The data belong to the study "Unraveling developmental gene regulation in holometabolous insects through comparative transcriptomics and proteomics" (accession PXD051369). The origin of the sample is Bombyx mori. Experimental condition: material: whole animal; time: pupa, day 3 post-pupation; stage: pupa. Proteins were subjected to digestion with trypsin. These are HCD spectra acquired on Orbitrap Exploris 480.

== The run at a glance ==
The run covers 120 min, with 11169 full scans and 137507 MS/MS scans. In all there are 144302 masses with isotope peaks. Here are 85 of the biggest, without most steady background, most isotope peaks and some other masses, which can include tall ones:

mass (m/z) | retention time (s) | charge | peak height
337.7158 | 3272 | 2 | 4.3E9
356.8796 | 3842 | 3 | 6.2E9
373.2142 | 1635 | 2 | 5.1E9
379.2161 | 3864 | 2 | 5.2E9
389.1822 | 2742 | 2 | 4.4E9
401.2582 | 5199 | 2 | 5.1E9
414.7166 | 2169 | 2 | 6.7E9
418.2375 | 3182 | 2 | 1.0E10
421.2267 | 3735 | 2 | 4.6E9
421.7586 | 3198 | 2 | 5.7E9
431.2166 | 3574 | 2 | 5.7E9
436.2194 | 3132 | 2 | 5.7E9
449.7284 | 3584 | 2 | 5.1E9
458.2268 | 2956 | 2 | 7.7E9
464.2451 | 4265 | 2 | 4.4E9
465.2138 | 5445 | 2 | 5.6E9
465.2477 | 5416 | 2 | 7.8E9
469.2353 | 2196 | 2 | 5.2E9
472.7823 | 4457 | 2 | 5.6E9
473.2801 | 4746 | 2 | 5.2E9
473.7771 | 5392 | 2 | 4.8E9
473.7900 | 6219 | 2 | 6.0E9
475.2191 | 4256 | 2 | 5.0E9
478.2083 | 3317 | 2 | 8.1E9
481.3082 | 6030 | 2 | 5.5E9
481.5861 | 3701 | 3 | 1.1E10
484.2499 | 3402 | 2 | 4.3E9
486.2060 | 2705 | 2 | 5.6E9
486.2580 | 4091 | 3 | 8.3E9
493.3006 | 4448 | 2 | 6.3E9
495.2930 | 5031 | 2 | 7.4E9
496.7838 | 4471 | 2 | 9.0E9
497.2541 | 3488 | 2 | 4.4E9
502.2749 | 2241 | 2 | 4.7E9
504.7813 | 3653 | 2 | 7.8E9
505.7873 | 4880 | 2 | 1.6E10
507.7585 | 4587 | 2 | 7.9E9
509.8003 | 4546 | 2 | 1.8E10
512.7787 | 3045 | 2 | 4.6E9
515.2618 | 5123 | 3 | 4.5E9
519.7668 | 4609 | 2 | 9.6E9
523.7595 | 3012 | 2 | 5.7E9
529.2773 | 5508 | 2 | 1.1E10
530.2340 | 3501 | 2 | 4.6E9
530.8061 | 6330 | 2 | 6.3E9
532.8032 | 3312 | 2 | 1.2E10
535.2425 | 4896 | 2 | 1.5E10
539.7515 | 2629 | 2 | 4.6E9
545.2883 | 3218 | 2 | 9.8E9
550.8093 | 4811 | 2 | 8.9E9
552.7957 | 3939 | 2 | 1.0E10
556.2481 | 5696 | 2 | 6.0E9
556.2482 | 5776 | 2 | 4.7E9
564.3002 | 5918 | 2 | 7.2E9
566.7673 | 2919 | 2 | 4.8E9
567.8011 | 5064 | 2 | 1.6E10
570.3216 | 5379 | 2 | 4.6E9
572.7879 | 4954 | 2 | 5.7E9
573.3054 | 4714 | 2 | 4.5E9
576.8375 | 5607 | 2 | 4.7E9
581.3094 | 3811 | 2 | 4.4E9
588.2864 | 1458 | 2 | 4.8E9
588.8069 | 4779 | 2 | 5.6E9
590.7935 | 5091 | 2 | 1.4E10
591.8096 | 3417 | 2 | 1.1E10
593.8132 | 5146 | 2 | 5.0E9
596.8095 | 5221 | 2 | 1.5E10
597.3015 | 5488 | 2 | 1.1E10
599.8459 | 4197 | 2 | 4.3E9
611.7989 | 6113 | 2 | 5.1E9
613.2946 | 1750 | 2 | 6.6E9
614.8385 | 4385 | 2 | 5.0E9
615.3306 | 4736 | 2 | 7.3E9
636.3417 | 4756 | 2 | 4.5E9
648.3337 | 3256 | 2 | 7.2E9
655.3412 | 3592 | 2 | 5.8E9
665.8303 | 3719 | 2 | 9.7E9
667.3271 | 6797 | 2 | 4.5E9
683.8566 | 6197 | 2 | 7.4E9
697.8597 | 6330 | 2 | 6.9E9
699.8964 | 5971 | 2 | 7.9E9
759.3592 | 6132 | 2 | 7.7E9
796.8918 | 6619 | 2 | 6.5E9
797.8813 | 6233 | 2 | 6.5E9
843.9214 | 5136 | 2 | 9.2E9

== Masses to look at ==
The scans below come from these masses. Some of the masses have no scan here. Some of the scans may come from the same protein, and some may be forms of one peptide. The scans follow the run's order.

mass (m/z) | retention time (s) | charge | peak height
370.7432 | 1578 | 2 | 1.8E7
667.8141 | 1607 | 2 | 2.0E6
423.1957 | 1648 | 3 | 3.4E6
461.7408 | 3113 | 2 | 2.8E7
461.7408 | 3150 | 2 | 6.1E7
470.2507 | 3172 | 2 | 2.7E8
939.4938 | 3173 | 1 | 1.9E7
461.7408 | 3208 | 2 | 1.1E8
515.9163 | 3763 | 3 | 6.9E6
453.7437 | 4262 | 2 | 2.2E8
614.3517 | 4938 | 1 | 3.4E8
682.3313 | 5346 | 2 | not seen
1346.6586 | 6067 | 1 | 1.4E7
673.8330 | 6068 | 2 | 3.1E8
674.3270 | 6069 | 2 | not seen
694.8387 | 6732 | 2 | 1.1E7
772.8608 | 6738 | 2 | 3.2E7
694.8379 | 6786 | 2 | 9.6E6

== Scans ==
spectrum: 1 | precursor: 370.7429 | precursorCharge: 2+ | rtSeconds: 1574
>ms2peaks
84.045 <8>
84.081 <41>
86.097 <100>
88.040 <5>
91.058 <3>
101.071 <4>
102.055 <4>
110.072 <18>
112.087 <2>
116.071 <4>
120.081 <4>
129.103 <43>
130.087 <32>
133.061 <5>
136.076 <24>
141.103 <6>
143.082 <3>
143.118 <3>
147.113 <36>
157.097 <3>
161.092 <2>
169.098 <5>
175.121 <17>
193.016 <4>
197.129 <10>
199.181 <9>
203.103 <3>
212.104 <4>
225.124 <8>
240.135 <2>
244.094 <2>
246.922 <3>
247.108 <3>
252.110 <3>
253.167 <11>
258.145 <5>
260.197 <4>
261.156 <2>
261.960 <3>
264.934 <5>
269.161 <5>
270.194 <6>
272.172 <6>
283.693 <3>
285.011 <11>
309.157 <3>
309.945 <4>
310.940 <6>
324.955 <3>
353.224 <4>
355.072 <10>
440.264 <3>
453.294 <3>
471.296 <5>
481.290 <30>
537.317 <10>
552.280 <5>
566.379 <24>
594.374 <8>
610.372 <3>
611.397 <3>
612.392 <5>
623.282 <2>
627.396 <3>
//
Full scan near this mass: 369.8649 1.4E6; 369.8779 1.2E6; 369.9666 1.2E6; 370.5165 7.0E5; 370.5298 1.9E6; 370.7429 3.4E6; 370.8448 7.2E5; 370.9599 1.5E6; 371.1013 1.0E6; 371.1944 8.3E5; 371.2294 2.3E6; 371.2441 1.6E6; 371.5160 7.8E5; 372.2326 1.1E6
Best hit: unidentified

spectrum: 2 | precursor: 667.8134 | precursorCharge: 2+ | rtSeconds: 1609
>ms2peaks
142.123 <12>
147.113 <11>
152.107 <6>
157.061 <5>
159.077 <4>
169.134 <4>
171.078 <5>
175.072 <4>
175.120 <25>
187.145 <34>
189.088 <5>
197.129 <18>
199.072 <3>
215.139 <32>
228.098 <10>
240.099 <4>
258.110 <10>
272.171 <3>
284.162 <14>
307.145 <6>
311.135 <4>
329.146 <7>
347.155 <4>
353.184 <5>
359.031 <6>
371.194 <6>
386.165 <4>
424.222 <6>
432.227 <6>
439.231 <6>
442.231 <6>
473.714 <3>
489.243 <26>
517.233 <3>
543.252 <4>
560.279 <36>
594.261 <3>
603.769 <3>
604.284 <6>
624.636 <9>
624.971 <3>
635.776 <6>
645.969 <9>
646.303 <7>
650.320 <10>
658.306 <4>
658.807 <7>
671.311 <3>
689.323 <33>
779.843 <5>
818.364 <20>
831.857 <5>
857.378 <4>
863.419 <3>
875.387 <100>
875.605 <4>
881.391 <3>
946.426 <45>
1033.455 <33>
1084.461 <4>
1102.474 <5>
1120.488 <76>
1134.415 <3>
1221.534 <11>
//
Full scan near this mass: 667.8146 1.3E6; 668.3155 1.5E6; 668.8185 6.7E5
Best hit: LTSSAGEEAGGAER (confident)
Source protein: MAU2 chromatid cohesion factor homolog (A0A8R2C8J7)
Peaks accounted for: y1+ (175.120), y5+ (489.243), y6+ (560.279), y7+ (689.323), y8+ (818.364), y9+ (875.387), y10+ (946.426), y10++ (473.714), y11+ (1033.455), y11++ (517.233), y12+ (1120.488), y13+ (1221.534), b2+ (215.139), b7+ (646.303), y6-NH3+ (543.252), y7-H2O+ (671.311), y9-H2O+ (857.378), y12-H2O+ (1102.474), b2-H2O+ (197.129), b3-H2O+ (284.162), b4-H2O+ (371.194), b5-H2O+ (442.231), a2+ (187.145), prec-H2O++ (658.807), internal-SS-H2O (157.061), internal-SA (159.077), internal-TS-H2O (171.078), internal-SS (175.072), internal-TS (189.088), internal-AGE-H2O (240.099), internal-AGE (258.110), internal-TSSA (347.155)

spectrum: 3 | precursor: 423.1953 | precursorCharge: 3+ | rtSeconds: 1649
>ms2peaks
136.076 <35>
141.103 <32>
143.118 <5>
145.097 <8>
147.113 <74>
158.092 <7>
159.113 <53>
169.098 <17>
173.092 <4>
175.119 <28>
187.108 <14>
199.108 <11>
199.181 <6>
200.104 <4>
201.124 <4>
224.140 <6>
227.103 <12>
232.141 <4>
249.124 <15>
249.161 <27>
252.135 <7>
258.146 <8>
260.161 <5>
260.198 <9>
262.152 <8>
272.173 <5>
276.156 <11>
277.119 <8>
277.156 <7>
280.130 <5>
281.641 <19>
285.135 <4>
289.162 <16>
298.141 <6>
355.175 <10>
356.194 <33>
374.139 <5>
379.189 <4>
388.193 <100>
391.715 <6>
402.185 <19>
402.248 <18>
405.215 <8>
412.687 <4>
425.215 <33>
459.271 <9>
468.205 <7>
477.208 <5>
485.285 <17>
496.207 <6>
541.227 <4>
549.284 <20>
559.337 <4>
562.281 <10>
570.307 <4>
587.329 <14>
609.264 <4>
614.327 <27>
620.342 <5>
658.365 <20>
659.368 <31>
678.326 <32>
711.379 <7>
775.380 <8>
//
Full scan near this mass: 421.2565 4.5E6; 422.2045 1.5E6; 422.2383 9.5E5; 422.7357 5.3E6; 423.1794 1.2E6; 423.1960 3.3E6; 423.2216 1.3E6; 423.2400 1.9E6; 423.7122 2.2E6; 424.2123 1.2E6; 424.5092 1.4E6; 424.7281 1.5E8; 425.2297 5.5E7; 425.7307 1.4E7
Best hit: unidentified
Some peaks fit a peptide that may have been co-isolated: APEM(+15.99)LGGR/2 at m/z 423.71, with b2+ (169.098), y1+ (175.119), y2+ (232.141), y3+ (289.162), b3+ (298.141), y4+ (402.248), y5+ (549.284), y6+ (678.326), y7+ (775.380)

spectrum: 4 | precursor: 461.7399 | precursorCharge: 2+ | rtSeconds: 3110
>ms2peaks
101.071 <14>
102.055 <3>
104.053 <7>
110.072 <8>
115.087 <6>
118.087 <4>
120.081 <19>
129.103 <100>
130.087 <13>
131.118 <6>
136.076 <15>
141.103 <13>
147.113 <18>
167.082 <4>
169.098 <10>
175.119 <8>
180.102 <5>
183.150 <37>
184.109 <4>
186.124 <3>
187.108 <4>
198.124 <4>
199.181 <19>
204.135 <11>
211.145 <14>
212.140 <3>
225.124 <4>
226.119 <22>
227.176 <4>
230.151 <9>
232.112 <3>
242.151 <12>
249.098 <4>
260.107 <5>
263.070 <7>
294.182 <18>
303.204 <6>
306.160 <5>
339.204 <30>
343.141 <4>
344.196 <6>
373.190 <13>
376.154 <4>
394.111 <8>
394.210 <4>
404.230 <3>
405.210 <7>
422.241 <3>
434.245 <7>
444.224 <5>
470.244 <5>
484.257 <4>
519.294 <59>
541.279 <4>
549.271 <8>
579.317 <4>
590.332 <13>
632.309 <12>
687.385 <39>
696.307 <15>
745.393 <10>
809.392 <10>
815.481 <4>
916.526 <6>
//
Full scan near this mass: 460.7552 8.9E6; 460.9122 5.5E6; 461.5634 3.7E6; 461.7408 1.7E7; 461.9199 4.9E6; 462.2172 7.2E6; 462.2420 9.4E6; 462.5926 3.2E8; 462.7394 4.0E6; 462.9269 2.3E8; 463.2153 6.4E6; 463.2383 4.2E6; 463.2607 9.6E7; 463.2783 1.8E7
Best hit: ILM(+15.99)DMVGK (confident)
Source protein: Odorant binding protein (fmxg11J9, C0SQ82)
Peaks accounted for: y1+ (147.113), y2+ (204.135), y3+ (303.204), y4+ (434.245), y5+ (549.271), y6+ (696.307), y7+ (809.392), b2+ (227.176), y1-H2O+ (129.103), y1-NH3+ (130.087), y2-H2O+ (186.124), y2-NH3+ (187.108), y6-CH4SO+ (632.309), y7-CH4SO+ (745.393), a2+ (199.181), imm M (104.053)

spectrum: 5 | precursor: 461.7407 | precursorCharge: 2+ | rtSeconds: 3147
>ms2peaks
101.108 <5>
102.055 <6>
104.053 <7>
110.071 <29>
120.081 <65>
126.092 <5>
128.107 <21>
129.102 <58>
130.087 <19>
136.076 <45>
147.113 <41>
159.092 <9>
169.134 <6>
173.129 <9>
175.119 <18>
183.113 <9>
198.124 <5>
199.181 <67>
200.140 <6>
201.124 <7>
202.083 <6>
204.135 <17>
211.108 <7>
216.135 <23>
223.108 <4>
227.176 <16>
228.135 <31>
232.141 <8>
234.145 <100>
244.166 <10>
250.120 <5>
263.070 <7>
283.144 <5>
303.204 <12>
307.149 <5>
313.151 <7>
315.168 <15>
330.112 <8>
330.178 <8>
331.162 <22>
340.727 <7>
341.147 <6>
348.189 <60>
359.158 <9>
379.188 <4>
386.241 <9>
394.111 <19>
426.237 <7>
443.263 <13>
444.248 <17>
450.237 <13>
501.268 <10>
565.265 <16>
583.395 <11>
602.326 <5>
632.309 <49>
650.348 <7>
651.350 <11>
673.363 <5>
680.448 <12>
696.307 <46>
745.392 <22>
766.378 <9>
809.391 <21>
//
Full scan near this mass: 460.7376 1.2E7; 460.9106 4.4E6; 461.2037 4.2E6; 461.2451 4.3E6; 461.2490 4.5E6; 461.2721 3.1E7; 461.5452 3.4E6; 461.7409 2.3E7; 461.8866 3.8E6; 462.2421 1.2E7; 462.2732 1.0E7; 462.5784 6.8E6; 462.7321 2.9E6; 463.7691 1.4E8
Same precursor as scan 4. A modification may sit on another residue here, which would move the fragments between the two sites. Recurring here: scan 4's b2+, y1+, y2+, y3+, y6+ and y7+.
Best hit: ILMDM(+15.99)VGK (confident)
Source protein: Odorant binding protein (fmxg11J9, C0SQ82)
Peaks accounted for: y1+ (147.113), y2+ (204.135), y3+ (303.204), y4+ (450.237), y5+ (565.265), y6+ (696.307), y7+ (809.391), b2+ (227.176), y1-H2O+ (129.102), y1-NH3+ (130.087), y4-CH4SO+ (386.241), y5-CH4SO+ (501.268), y6-CH4SO+ (632.309), y7-CH4SO+ (745.392), a2+ (199.181), internal-MDM(+15.99) (394.111), imm K (101.108), imm M (104.053)

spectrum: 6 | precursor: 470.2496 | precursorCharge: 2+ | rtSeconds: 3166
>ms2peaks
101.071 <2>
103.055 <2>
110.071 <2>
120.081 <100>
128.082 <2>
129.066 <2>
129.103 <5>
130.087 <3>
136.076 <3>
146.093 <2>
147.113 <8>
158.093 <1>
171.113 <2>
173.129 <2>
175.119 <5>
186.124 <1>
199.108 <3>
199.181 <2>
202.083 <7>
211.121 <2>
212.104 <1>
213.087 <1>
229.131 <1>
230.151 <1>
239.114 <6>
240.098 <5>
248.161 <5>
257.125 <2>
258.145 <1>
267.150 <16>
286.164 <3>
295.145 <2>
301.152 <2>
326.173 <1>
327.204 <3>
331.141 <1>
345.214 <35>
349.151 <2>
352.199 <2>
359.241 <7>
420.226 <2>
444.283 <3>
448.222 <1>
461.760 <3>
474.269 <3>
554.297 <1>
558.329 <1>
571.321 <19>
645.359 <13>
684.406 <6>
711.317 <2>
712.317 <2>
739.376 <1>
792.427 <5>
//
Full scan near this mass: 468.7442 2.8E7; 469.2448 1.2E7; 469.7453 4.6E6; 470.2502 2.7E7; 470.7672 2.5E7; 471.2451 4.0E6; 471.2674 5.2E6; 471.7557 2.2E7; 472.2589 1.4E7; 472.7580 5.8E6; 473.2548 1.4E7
Best hit: FFSNVPTK (confident)
Source protein: Odorant binding protein (fmxg11J9, C0SQ82)
Peaks accounted for: y1+ (147.113), y2+ (248.161), y3+ (345.214), y4+ (444.283), y5+ (558.329), y6+ (645.359), y7+ (792.427), b2+ (295.145), y1-H2O+ (129.103), y1-NH3+ (130.087), y2-H2O+ (230.151), y3-H2O+ (327.204), a2+ (267.150), internal-PT-CO (171.113), internal-PT (199.108), internal-SN (202.083), internal-SNV (301.152), internal-FSN-H2O (331.141), internal-FSN (349.151), internal-FSNV (448.222), imm F (120.081)
Probably co-isolated: QQIPDLAR/2 at m/z 470.77, with y1+ (175.119), b2+ (257.125), y3+ (359.241), y4+ (474.269), y5+ (571.321), y6+ (684.406)

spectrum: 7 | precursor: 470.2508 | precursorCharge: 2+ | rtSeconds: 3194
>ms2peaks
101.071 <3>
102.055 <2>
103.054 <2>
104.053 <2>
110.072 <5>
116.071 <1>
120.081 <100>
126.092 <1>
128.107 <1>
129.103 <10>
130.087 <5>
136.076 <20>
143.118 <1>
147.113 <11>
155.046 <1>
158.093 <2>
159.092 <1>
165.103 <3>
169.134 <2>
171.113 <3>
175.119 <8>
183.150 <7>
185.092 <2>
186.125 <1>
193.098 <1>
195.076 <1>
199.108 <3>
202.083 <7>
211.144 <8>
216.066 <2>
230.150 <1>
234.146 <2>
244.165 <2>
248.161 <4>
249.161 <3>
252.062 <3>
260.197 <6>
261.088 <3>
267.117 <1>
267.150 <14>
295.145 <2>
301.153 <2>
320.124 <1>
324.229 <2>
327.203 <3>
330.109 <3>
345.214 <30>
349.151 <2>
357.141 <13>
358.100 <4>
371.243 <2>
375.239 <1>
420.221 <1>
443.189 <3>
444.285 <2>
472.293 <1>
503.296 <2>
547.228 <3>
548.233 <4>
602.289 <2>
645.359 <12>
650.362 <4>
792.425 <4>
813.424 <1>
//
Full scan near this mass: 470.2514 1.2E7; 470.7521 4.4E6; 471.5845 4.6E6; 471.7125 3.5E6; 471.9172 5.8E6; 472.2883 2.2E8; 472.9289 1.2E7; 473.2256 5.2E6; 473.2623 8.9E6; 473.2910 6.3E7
The same precursor as scan 6 and at about the same time. Shared peaks include scan 6's b2+, y1+, y2+, y3+, y4+, y6+ and y7+.
Best hit: FFSNVPTK (confident)
Source protein: Odorant binding protein (fmxg11J9, C0SQ82)
Peaks accounted for: y1+ (147.113), y2+ (248.161), y3+ (345.214), y4+ (444.285), y6+ (645.359), y7+ (792.425), b2+ (295.145), y1-H2O+ (129.103), y1-NH3+ (130.087), y2-H2O+ (230.150), y3-H2O+ (327.203), a2+ (267.150), internal-PT-CO (171.113), internal-PT (199.108), internal-SN (202.083), internal-SNV (301.153), internal-FSN (349.151), imm F (120.081)

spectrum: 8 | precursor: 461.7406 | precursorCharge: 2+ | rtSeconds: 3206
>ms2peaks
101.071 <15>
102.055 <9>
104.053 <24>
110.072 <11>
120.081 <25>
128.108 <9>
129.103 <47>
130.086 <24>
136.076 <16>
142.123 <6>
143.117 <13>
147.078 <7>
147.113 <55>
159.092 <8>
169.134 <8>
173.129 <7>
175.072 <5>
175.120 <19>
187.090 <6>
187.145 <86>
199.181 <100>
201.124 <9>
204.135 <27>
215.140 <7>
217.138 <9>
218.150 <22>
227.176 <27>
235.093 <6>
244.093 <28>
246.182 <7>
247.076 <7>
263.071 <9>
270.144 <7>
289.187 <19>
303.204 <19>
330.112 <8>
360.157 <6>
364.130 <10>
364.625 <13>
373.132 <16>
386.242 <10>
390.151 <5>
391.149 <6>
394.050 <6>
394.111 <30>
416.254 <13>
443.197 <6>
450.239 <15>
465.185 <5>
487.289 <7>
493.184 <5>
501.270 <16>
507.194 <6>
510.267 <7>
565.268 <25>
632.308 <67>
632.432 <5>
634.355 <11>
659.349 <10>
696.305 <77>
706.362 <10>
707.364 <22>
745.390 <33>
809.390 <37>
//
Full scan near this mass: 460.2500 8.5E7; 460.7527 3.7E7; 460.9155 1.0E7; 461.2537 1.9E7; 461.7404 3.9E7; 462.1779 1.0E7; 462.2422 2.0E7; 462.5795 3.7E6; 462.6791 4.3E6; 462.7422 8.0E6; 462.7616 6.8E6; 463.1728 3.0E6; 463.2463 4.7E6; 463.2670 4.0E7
Same precursor as scan 5. Recurring here: that scan's b2+, y1+, y2+, y3+, y4+, y5+, y6+ and y7+.
Best hit: ILMDM(+15.99)VGK (confident)
Source protein: Odorant binding protein (fmxg11J9, C0SQ82)
Peaks accounted for: y1+ (147.113), y2+ (204.135), y3+ (303.204), y4+ (450.239), y5+ (565.268), y6+ (696.305), y7+ (809.390), b2+ (227.176), y1-H2O+ (129.103), y1-NH3+ (130.086), y4-CH4SO+ (386.242), y5-CH4SO+ (501.270), y6-CH4SO+ (632.308), y7-CH4SO+ (745.390), a2+ (199.181), internal-LMD (360.157), internal-MDM(+15.99) (394.111), internal-MDM(+15.99)V (493.184), internal-LMDM(+15.99) (507.194), imm M (104.053)

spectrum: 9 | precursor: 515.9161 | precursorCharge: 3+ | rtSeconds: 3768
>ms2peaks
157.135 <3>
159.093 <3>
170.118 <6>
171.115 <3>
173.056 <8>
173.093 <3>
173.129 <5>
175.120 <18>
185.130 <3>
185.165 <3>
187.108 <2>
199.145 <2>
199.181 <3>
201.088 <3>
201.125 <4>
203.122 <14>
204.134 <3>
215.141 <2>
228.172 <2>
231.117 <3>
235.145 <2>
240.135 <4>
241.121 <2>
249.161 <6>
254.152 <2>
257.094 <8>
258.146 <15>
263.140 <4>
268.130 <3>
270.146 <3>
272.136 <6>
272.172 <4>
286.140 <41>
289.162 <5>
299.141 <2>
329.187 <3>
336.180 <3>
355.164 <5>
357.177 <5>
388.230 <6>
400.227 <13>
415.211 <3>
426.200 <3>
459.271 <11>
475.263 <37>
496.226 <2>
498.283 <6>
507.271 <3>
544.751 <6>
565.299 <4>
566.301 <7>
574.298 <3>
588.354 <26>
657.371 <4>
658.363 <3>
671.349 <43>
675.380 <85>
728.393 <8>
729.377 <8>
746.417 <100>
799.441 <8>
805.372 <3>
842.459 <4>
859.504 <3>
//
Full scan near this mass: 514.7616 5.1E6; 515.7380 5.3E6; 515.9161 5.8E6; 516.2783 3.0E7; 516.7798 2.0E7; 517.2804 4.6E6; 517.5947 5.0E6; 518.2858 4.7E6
Best hit: none found

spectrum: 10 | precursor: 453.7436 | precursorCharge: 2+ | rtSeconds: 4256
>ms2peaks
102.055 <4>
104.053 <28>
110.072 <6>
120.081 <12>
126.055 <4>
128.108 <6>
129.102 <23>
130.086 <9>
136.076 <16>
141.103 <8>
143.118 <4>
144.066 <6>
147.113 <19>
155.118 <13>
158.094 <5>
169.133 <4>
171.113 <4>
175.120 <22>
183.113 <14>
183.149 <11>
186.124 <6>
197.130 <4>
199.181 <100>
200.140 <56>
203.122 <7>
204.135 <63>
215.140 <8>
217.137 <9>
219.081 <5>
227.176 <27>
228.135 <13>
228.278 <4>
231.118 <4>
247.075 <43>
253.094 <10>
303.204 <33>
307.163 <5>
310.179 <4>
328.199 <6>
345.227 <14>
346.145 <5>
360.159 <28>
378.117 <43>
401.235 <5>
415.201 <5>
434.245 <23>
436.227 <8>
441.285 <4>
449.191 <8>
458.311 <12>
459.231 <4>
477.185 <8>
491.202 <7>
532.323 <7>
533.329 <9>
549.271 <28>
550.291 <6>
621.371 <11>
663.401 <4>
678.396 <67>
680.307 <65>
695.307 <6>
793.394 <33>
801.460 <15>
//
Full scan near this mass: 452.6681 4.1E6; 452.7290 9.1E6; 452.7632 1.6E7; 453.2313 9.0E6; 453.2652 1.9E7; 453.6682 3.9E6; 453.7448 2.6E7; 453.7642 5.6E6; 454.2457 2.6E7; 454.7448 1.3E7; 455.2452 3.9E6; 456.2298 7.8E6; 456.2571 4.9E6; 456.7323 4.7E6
Relative to scan 4, the neutral mass is about 15.99 Da lighter. Shared peaks include that scan's b2+, y1+, y2+, y3+, y4+ and y5+. Shifted by that mass: that scan's y6+ to 680.307, y7+ to 793.394.
Best hit: ILMDMVGK (confident)
Source protein: Odorant binding protein (fmxg11J9, C0SQ82)
Peaks accounted for: y1+ (147.113), y2+ (204.135), y3+ (303.204), y4+ (434.245), y5+ (549.271), y6+ (680.307), y7+ (793.394), b2+ (227.176), y1-H2O+ (129.102), y1-NH3+ (130.086), y2-H2O+ (186.124), a2+ (199.181), internal-MV-CO (203.122), internal-MD-CO (219.081), internal-MV (231.118), internal-MD (247.075), internal-DMV (346.145), internal-LMD (360.159), internal-MDM (378.117), internal-MDMV (477.185), internal-LMDM (491.202), imm M (104.053)

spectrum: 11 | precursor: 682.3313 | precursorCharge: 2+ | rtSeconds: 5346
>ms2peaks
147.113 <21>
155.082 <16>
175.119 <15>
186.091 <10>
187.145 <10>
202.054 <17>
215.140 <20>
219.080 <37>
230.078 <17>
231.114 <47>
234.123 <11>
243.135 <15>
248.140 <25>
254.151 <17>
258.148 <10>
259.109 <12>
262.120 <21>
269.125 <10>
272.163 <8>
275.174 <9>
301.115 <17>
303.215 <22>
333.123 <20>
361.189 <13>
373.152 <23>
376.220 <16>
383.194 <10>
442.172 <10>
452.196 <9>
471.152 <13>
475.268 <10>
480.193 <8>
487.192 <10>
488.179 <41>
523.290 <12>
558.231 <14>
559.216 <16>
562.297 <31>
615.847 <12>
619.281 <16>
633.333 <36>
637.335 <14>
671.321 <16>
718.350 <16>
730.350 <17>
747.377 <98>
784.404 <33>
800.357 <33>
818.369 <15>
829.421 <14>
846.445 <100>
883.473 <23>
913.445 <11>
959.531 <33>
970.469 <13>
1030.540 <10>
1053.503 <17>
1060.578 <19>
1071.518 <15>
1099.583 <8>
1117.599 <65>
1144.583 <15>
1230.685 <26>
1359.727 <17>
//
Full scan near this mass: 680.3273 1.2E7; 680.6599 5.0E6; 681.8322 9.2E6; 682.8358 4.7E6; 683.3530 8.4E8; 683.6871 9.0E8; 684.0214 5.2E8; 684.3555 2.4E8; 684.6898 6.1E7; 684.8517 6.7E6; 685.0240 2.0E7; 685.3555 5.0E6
Best hit: AM(+15.99)NFVFNFTQK picked at isotope +1 (confident)
Source protein: Odorant binding protein (fmxg11J9, C0SQ82)
Peaks accounted for: y1+ (147.113), y2+ (275.174), y3+ (376.220), y4+ (523.290), y5+ (637.335), y6+ (784.404), y7+ (883.473), y8+ (1030.540), y9+ (1144.583), b2+ (219.080), b3+ (333.123), b4+ (480.193), y2-NH3+ (258.148), b2-CH4SO+ (155.082), b3-CH4SO+ (269.125), a4+ (452.196)

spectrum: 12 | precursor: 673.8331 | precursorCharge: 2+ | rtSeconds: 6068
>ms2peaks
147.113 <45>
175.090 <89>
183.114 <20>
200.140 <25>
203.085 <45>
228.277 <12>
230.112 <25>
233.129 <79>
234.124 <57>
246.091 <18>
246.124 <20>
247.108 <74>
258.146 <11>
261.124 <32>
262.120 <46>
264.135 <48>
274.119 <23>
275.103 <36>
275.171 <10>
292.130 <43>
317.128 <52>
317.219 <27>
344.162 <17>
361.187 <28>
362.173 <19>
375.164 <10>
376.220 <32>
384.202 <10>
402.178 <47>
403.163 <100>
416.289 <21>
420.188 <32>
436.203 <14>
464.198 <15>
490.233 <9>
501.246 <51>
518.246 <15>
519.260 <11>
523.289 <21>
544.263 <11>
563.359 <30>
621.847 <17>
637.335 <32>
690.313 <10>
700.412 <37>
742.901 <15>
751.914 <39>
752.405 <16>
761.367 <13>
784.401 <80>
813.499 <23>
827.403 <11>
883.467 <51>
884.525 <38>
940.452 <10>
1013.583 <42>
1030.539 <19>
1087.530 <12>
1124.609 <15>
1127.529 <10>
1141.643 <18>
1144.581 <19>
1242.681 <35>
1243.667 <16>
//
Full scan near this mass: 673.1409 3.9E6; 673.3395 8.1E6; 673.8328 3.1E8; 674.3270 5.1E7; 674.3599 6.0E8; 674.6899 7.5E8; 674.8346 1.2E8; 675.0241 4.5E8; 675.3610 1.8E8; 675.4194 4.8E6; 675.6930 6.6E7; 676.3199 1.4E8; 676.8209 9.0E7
Best hit: AMNFVFNFTQK (confident)
Source protein: Odorant binding protein (fmxg11J9, C0SQ82)
Peaks accounted for: y1+ (147.113), y2+ (275.171), y3+ (376.220), y4+ (523.289), y5+ (637.335), y6+ (784.401), y7+ (883.467), y8+ (1030.539), y9+ (1144.581), b2+ (203.085), b3+ (317.128), b4+ (464.198), y2-NH3+ (258.146), a2+ (175.090), a4+ (436.203), internal-NFV (361.187)
Probably co-isolated: QYQVPYTQEALHFVGLK/3 at m/z 674.36, with b2+ (292.130), y3+ (317.219), y4+ (416.289), b3+ (420.188), b4+ (519.260), y5+ (563.359), y6+ (700.412), y7+ (813.499), y9+ (1013.583), y10+ (1141.643), y11+ (1242.681)

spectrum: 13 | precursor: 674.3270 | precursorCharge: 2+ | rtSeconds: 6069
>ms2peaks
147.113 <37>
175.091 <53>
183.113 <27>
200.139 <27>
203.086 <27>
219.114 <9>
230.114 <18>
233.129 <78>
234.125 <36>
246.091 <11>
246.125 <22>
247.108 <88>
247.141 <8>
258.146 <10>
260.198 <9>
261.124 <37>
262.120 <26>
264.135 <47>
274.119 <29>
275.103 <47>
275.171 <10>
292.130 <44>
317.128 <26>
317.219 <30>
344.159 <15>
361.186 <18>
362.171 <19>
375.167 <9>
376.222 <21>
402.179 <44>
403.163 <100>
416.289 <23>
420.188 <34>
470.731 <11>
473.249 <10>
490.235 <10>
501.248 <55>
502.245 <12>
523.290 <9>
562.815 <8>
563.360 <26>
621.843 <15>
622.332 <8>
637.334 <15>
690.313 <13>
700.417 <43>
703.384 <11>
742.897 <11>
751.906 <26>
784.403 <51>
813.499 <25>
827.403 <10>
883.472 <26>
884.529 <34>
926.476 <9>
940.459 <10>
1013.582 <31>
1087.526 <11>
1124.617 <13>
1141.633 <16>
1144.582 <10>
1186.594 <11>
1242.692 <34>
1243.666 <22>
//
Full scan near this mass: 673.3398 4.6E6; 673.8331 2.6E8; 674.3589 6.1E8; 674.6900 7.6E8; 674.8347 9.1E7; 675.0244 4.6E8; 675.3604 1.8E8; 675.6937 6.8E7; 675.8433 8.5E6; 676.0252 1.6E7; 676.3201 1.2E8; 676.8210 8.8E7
Best hit: AMNFVFNFTQK picked at isotope +1 (fairly confident); or AMN(+0.98)FVFNFTQK (doubtful)
Deamidation and a 13C precursor both add about 1 Da.
Source protein: Odorant binding protein (fmxg11J9, C0SQ82)
Fragments explained for the leading candidate: y1+ (147.113), y2+ (275.171), y3+ (376.222), y4+ (523.290), y5+ (637.334), y6+ (784.403), y7+ (883.472), y9+ (1144.582), b2+ (203.086), b3+ (317.128), y2-NH3+ (258.146), a2+ (175.091)

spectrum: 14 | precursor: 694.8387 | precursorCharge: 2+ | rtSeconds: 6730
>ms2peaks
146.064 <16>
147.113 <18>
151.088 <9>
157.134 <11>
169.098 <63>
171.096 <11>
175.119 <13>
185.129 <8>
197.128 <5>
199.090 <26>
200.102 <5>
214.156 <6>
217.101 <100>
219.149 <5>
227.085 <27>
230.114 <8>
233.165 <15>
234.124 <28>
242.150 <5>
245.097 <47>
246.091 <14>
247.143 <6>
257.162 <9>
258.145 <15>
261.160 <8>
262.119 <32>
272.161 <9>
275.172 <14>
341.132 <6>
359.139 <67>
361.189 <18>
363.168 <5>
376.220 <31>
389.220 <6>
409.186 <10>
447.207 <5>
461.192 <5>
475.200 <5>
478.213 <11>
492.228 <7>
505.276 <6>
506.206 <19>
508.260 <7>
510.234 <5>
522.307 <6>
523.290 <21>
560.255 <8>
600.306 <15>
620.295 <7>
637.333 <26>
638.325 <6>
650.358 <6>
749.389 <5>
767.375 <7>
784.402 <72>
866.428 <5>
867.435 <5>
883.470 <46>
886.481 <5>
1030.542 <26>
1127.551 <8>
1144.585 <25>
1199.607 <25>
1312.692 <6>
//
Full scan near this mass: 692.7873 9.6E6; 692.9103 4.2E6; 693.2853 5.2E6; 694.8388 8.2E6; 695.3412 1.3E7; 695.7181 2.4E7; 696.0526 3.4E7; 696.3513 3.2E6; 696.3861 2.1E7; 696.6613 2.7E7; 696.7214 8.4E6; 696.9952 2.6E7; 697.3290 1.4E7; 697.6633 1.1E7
Compared with scan 12, the neutral mass is about 42.01 Da heavier. Recurring here: that scan's y2+, y3+, y4+, y5+, y6+, y7+, y8+ and y9+. Shifted by that mass: that scan's b2+ to 245.097, b3+ to 359.139, b4+ to 506.206.
Best hit: (+26.02)-AM(+15.99)NFVFNFTQK (fairly confident)
Source protein: Odorant binding protein (fmxg11J9, C0SQ82)
Peaks accounted for: y1+ (147.113), y2+ (275.172), y3+ (376.220), y4+ (523.290), y5+ (637.333), y6+ (784.402), y7+ (883.470), y8+ (1030.542), y9+ (1144.585), b2+ (245.097), b3+ (359.139), b4+ (506.206), y2-H2O+ (257.162), y2-NH3+ (258.145), y4-H2O+ (505.276), y6-NH3+ (767.375), y9-NH3+ (1127.551), b2-H2O+ (227.085), b3-H2O+ (341.132), a2+ (217.101), a4+ (478.213), internal-FV-CO (219.149), internal-TQ (230.114), internal-NF-CO (234.124), internal-FV (247.143), internal-NF (262.119), internal-NFV (361.189), internal-NFT (363.168), internal-FNF (409.186), internal-NFVF (508.260), internal-FNFT (510.234)

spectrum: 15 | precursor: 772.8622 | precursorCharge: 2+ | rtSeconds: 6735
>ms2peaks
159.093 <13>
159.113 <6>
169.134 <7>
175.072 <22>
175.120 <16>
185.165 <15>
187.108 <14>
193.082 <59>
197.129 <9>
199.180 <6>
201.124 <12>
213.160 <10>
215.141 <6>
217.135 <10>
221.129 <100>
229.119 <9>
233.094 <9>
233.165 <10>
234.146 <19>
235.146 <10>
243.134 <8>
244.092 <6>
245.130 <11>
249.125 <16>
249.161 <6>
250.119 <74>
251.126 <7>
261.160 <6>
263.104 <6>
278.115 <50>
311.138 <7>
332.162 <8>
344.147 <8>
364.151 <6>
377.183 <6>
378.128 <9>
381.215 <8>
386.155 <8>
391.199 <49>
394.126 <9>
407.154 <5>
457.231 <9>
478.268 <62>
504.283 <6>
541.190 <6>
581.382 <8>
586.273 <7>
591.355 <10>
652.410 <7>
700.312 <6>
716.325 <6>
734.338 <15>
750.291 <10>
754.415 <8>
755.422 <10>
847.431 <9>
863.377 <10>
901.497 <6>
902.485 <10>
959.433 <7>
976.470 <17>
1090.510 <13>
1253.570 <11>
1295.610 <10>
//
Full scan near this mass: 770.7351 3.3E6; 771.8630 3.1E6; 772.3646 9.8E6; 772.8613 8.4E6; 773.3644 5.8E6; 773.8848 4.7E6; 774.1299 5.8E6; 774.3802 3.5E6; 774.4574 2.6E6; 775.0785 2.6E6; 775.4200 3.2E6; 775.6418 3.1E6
Best hit: NYILDDLENYVSS (confident)
Source protein: Odorant binding protein (fmxg11J9, C0SQ82)
Peaks accounted for: y2+ (193.082), b2+ (278.115), b3+ (391.199), b4+ (504.283), b6+ (734.338), b7+ (847.431), b8+ (976.470), b9+ (1090.510), b10+ (1253.570), y2-H2O+ (175.072), b6-H2O+ (716.325), b8-NH3+ (959.433), a2+ (250.119), internal-LDD (344.147), internal-NYV (377.183), internal-ILDD (457.231)

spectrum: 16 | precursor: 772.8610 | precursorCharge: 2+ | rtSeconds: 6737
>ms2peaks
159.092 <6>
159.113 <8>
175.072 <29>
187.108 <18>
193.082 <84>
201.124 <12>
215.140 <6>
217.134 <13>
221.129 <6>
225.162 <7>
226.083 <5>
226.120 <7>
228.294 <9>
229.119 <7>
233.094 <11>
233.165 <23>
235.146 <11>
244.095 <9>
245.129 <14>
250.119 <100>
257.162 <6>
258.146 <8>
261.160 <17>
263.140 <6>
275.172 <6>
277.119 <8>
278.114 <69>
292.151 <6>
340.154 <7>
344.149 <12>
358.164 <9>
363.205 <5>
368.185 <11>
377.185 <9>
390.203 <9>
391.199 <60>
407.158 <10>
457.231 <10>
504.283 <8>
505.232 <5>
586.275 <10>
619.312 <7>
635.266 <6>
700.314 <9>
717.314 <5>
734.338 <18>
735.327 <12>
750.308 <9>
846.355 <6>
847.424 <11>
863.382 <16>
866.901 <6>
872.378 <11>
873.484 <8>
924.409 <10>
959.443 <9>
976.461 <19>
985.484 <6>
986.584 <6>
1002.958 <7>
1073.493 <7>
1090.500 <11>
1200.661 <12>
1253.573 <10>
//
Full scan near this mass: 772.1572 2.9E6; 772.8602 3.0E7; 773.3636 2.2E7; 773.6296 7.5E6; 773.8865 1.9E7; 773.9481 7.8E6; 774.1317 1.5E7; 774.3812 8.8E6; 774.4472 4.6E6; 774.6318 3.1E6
The same precursor as scan 15 and at about the same time. Recurring here: that scan's b3+, b4+, b6+, b7+, b8+, b9+, b10+ and y2+.
Best hit: NYILDDLENYVSS (confident)
Source protein: Odorant binding protein (fmxg11J9, C0SQ82)
Peaks accounted for: y2+ (193.082), y3+ (292.151), b2+ (278.114), b3+ (391.199), b4+ (504.283), b5+ (619.312), b6+ (734.338), b7+ (847.424), b8+ (976.461), b9+ (1090.500), b10+ (1253.573), y2-H2O+ (175.072), b6-NH3+ (717.314), b8-NH3+ (959.443), a2+ (250.119), a3+ (363.205), internal-VS-CO (159.113), internal-VS (187.108), internal-LD-CO (201.124), internal-EN-H2O (226.083), internal-LD (229.119), internal-YV-CO (235.146), internal-EN (244.095), internal-YV (263.140), internal-DLE-H2O (340.154), internal-LDD (344.149), internal-DLE (358.164), internal-NYV (377.185), internal-ENY (407.158), internal-ILDD (457.231)

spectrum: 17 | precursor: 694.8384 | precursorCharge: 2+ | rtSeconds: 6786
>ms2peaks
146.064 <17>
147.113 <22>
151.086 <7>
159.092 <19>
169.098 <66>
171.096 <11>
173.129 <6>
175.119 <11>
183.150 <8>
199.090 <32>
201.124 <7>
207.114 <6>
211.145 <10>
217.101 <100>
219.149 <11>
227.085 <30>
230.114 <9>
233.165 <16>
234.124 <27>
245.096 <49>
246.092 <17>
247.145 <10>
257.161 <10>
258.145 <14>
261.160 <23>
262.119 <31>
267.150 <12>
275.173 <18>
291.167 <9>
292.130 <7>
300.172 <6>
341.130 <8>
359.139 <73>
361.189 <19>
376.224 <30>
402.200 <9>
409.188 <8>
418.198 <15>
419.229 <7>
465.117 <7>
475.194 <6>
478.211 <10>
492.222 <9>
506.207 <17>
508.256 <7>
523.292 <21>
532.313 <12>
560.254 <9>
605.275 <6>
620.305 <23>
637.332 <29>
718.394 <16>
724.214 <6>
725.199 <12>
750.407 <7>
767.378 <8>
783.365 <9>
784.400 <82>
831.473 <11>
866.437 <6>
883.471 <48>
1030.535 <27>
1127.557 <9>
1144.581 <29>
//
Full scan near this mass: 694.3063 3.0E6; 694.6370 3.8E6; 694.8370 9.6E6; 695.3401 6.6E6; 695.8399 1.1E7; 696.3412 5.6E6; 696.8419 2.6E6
Compared with scan 12, the neutral mass is about 42.01 Da heavier. The peaks in common include scan 12's y2+, y3+, y4+, y5+, y6+, y7+, y8+ and y9+. Shifted by that mass: scan 12's b2+ to 245.096, b3+ to 359.139, b4+ to 506.207.
Best hit: (+42.01)-AMNFVFNFTQK (fairly confident)
Source protein: Odorant binding protein (fmxg11J9, C0SQ82)
Peaks accounted for: y1+ (147.113), y2+ (275.173), y3+ (376.224), y4+ (523.292), y5+ (637.332), y6+ (784.400), y7+ (883.471), y8+ (1030.535), y9+ (1144.581), b2+ (245.096), b3+ (359.139), b4+ (506.207), b5+ (605.275), y2-H2O+ (257.161), y2-NH3+ (258.145), y5-NH3+ (620.305), y6-NH3+ (767.378), y7-NH3+ (866.437), y9-NH3+ (1127.557), b2-H2O+ (227.085), b3-H2O+ (341.130), a2+ (217.101), a4+ (478.211), internal-FV-CO (219.149), internal-TQ (230.114), internal-NF-CO (234.124), internal-MN (246.092), internal-FV (247.145), internal-NF (262.119), internal-NFV (361.189), internal-FNF (409.188), internal-NFVF (508.256)

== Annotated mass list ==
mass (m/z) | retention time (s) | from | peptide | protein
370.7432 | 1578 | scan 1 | unassigned | -
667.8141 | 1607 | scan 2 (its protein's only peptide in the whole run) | LTSSAGEEAGGAER | MAU2 chromatid cohesion factor homolog (A0A8R2C8J7) (rests on one peptide)
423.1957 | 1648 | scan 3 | unassigned | -
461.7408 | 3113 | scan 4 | ILM(+15.99)DMVGK | fmxg11J9
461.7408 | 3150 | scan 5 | ILMDM(+15.99)VGK | fmxg11J9
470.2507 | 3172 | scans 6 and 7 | FFSNVPTK | fmxg11J9
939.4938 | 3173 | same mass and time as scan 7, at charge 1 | FFSNVPTK | fmxg11J9
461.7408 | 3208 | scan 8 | ILMDM(+15.99)VGK | fmxg11J9
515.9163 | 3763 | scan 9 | unassigned | -
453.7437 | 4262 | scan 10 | ILMDMVGK | fmxg11J9
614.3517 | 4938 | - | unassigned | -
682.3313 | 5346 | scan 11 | AM(+15.99)NFVFNFTQK picked at isotope +1 | fmxg11J9
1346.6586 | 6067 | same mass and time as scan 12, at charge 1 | AMNFVFNFTQK | fmxg11J9
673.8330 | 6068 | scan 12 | AMNFVFNFTQK | fmxg11J9
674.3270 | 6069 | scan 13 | AMNFVFNFTQK picked at isotope +1 | fmxg11J9
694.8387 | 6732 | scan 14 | (+26.02)-AM(+15.99)NFVFNFTQK | fmxg11J9
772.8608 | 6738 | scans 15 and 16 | NYILDDLENYVSS | fmxg11J9
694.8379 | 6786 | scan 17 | (+42.01)-AMNFVFNFTQK | fmxg11J9

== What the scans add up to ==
- Scans 4, 5, 6, 7, 8, 10, 11, 12, 13, 14, 15, 16 and 17: 4 peptides of Odorant binding protein (fmxg11J9, C0SQ82). These scans cover residues 215-222 and 228-259 of its 259 residues.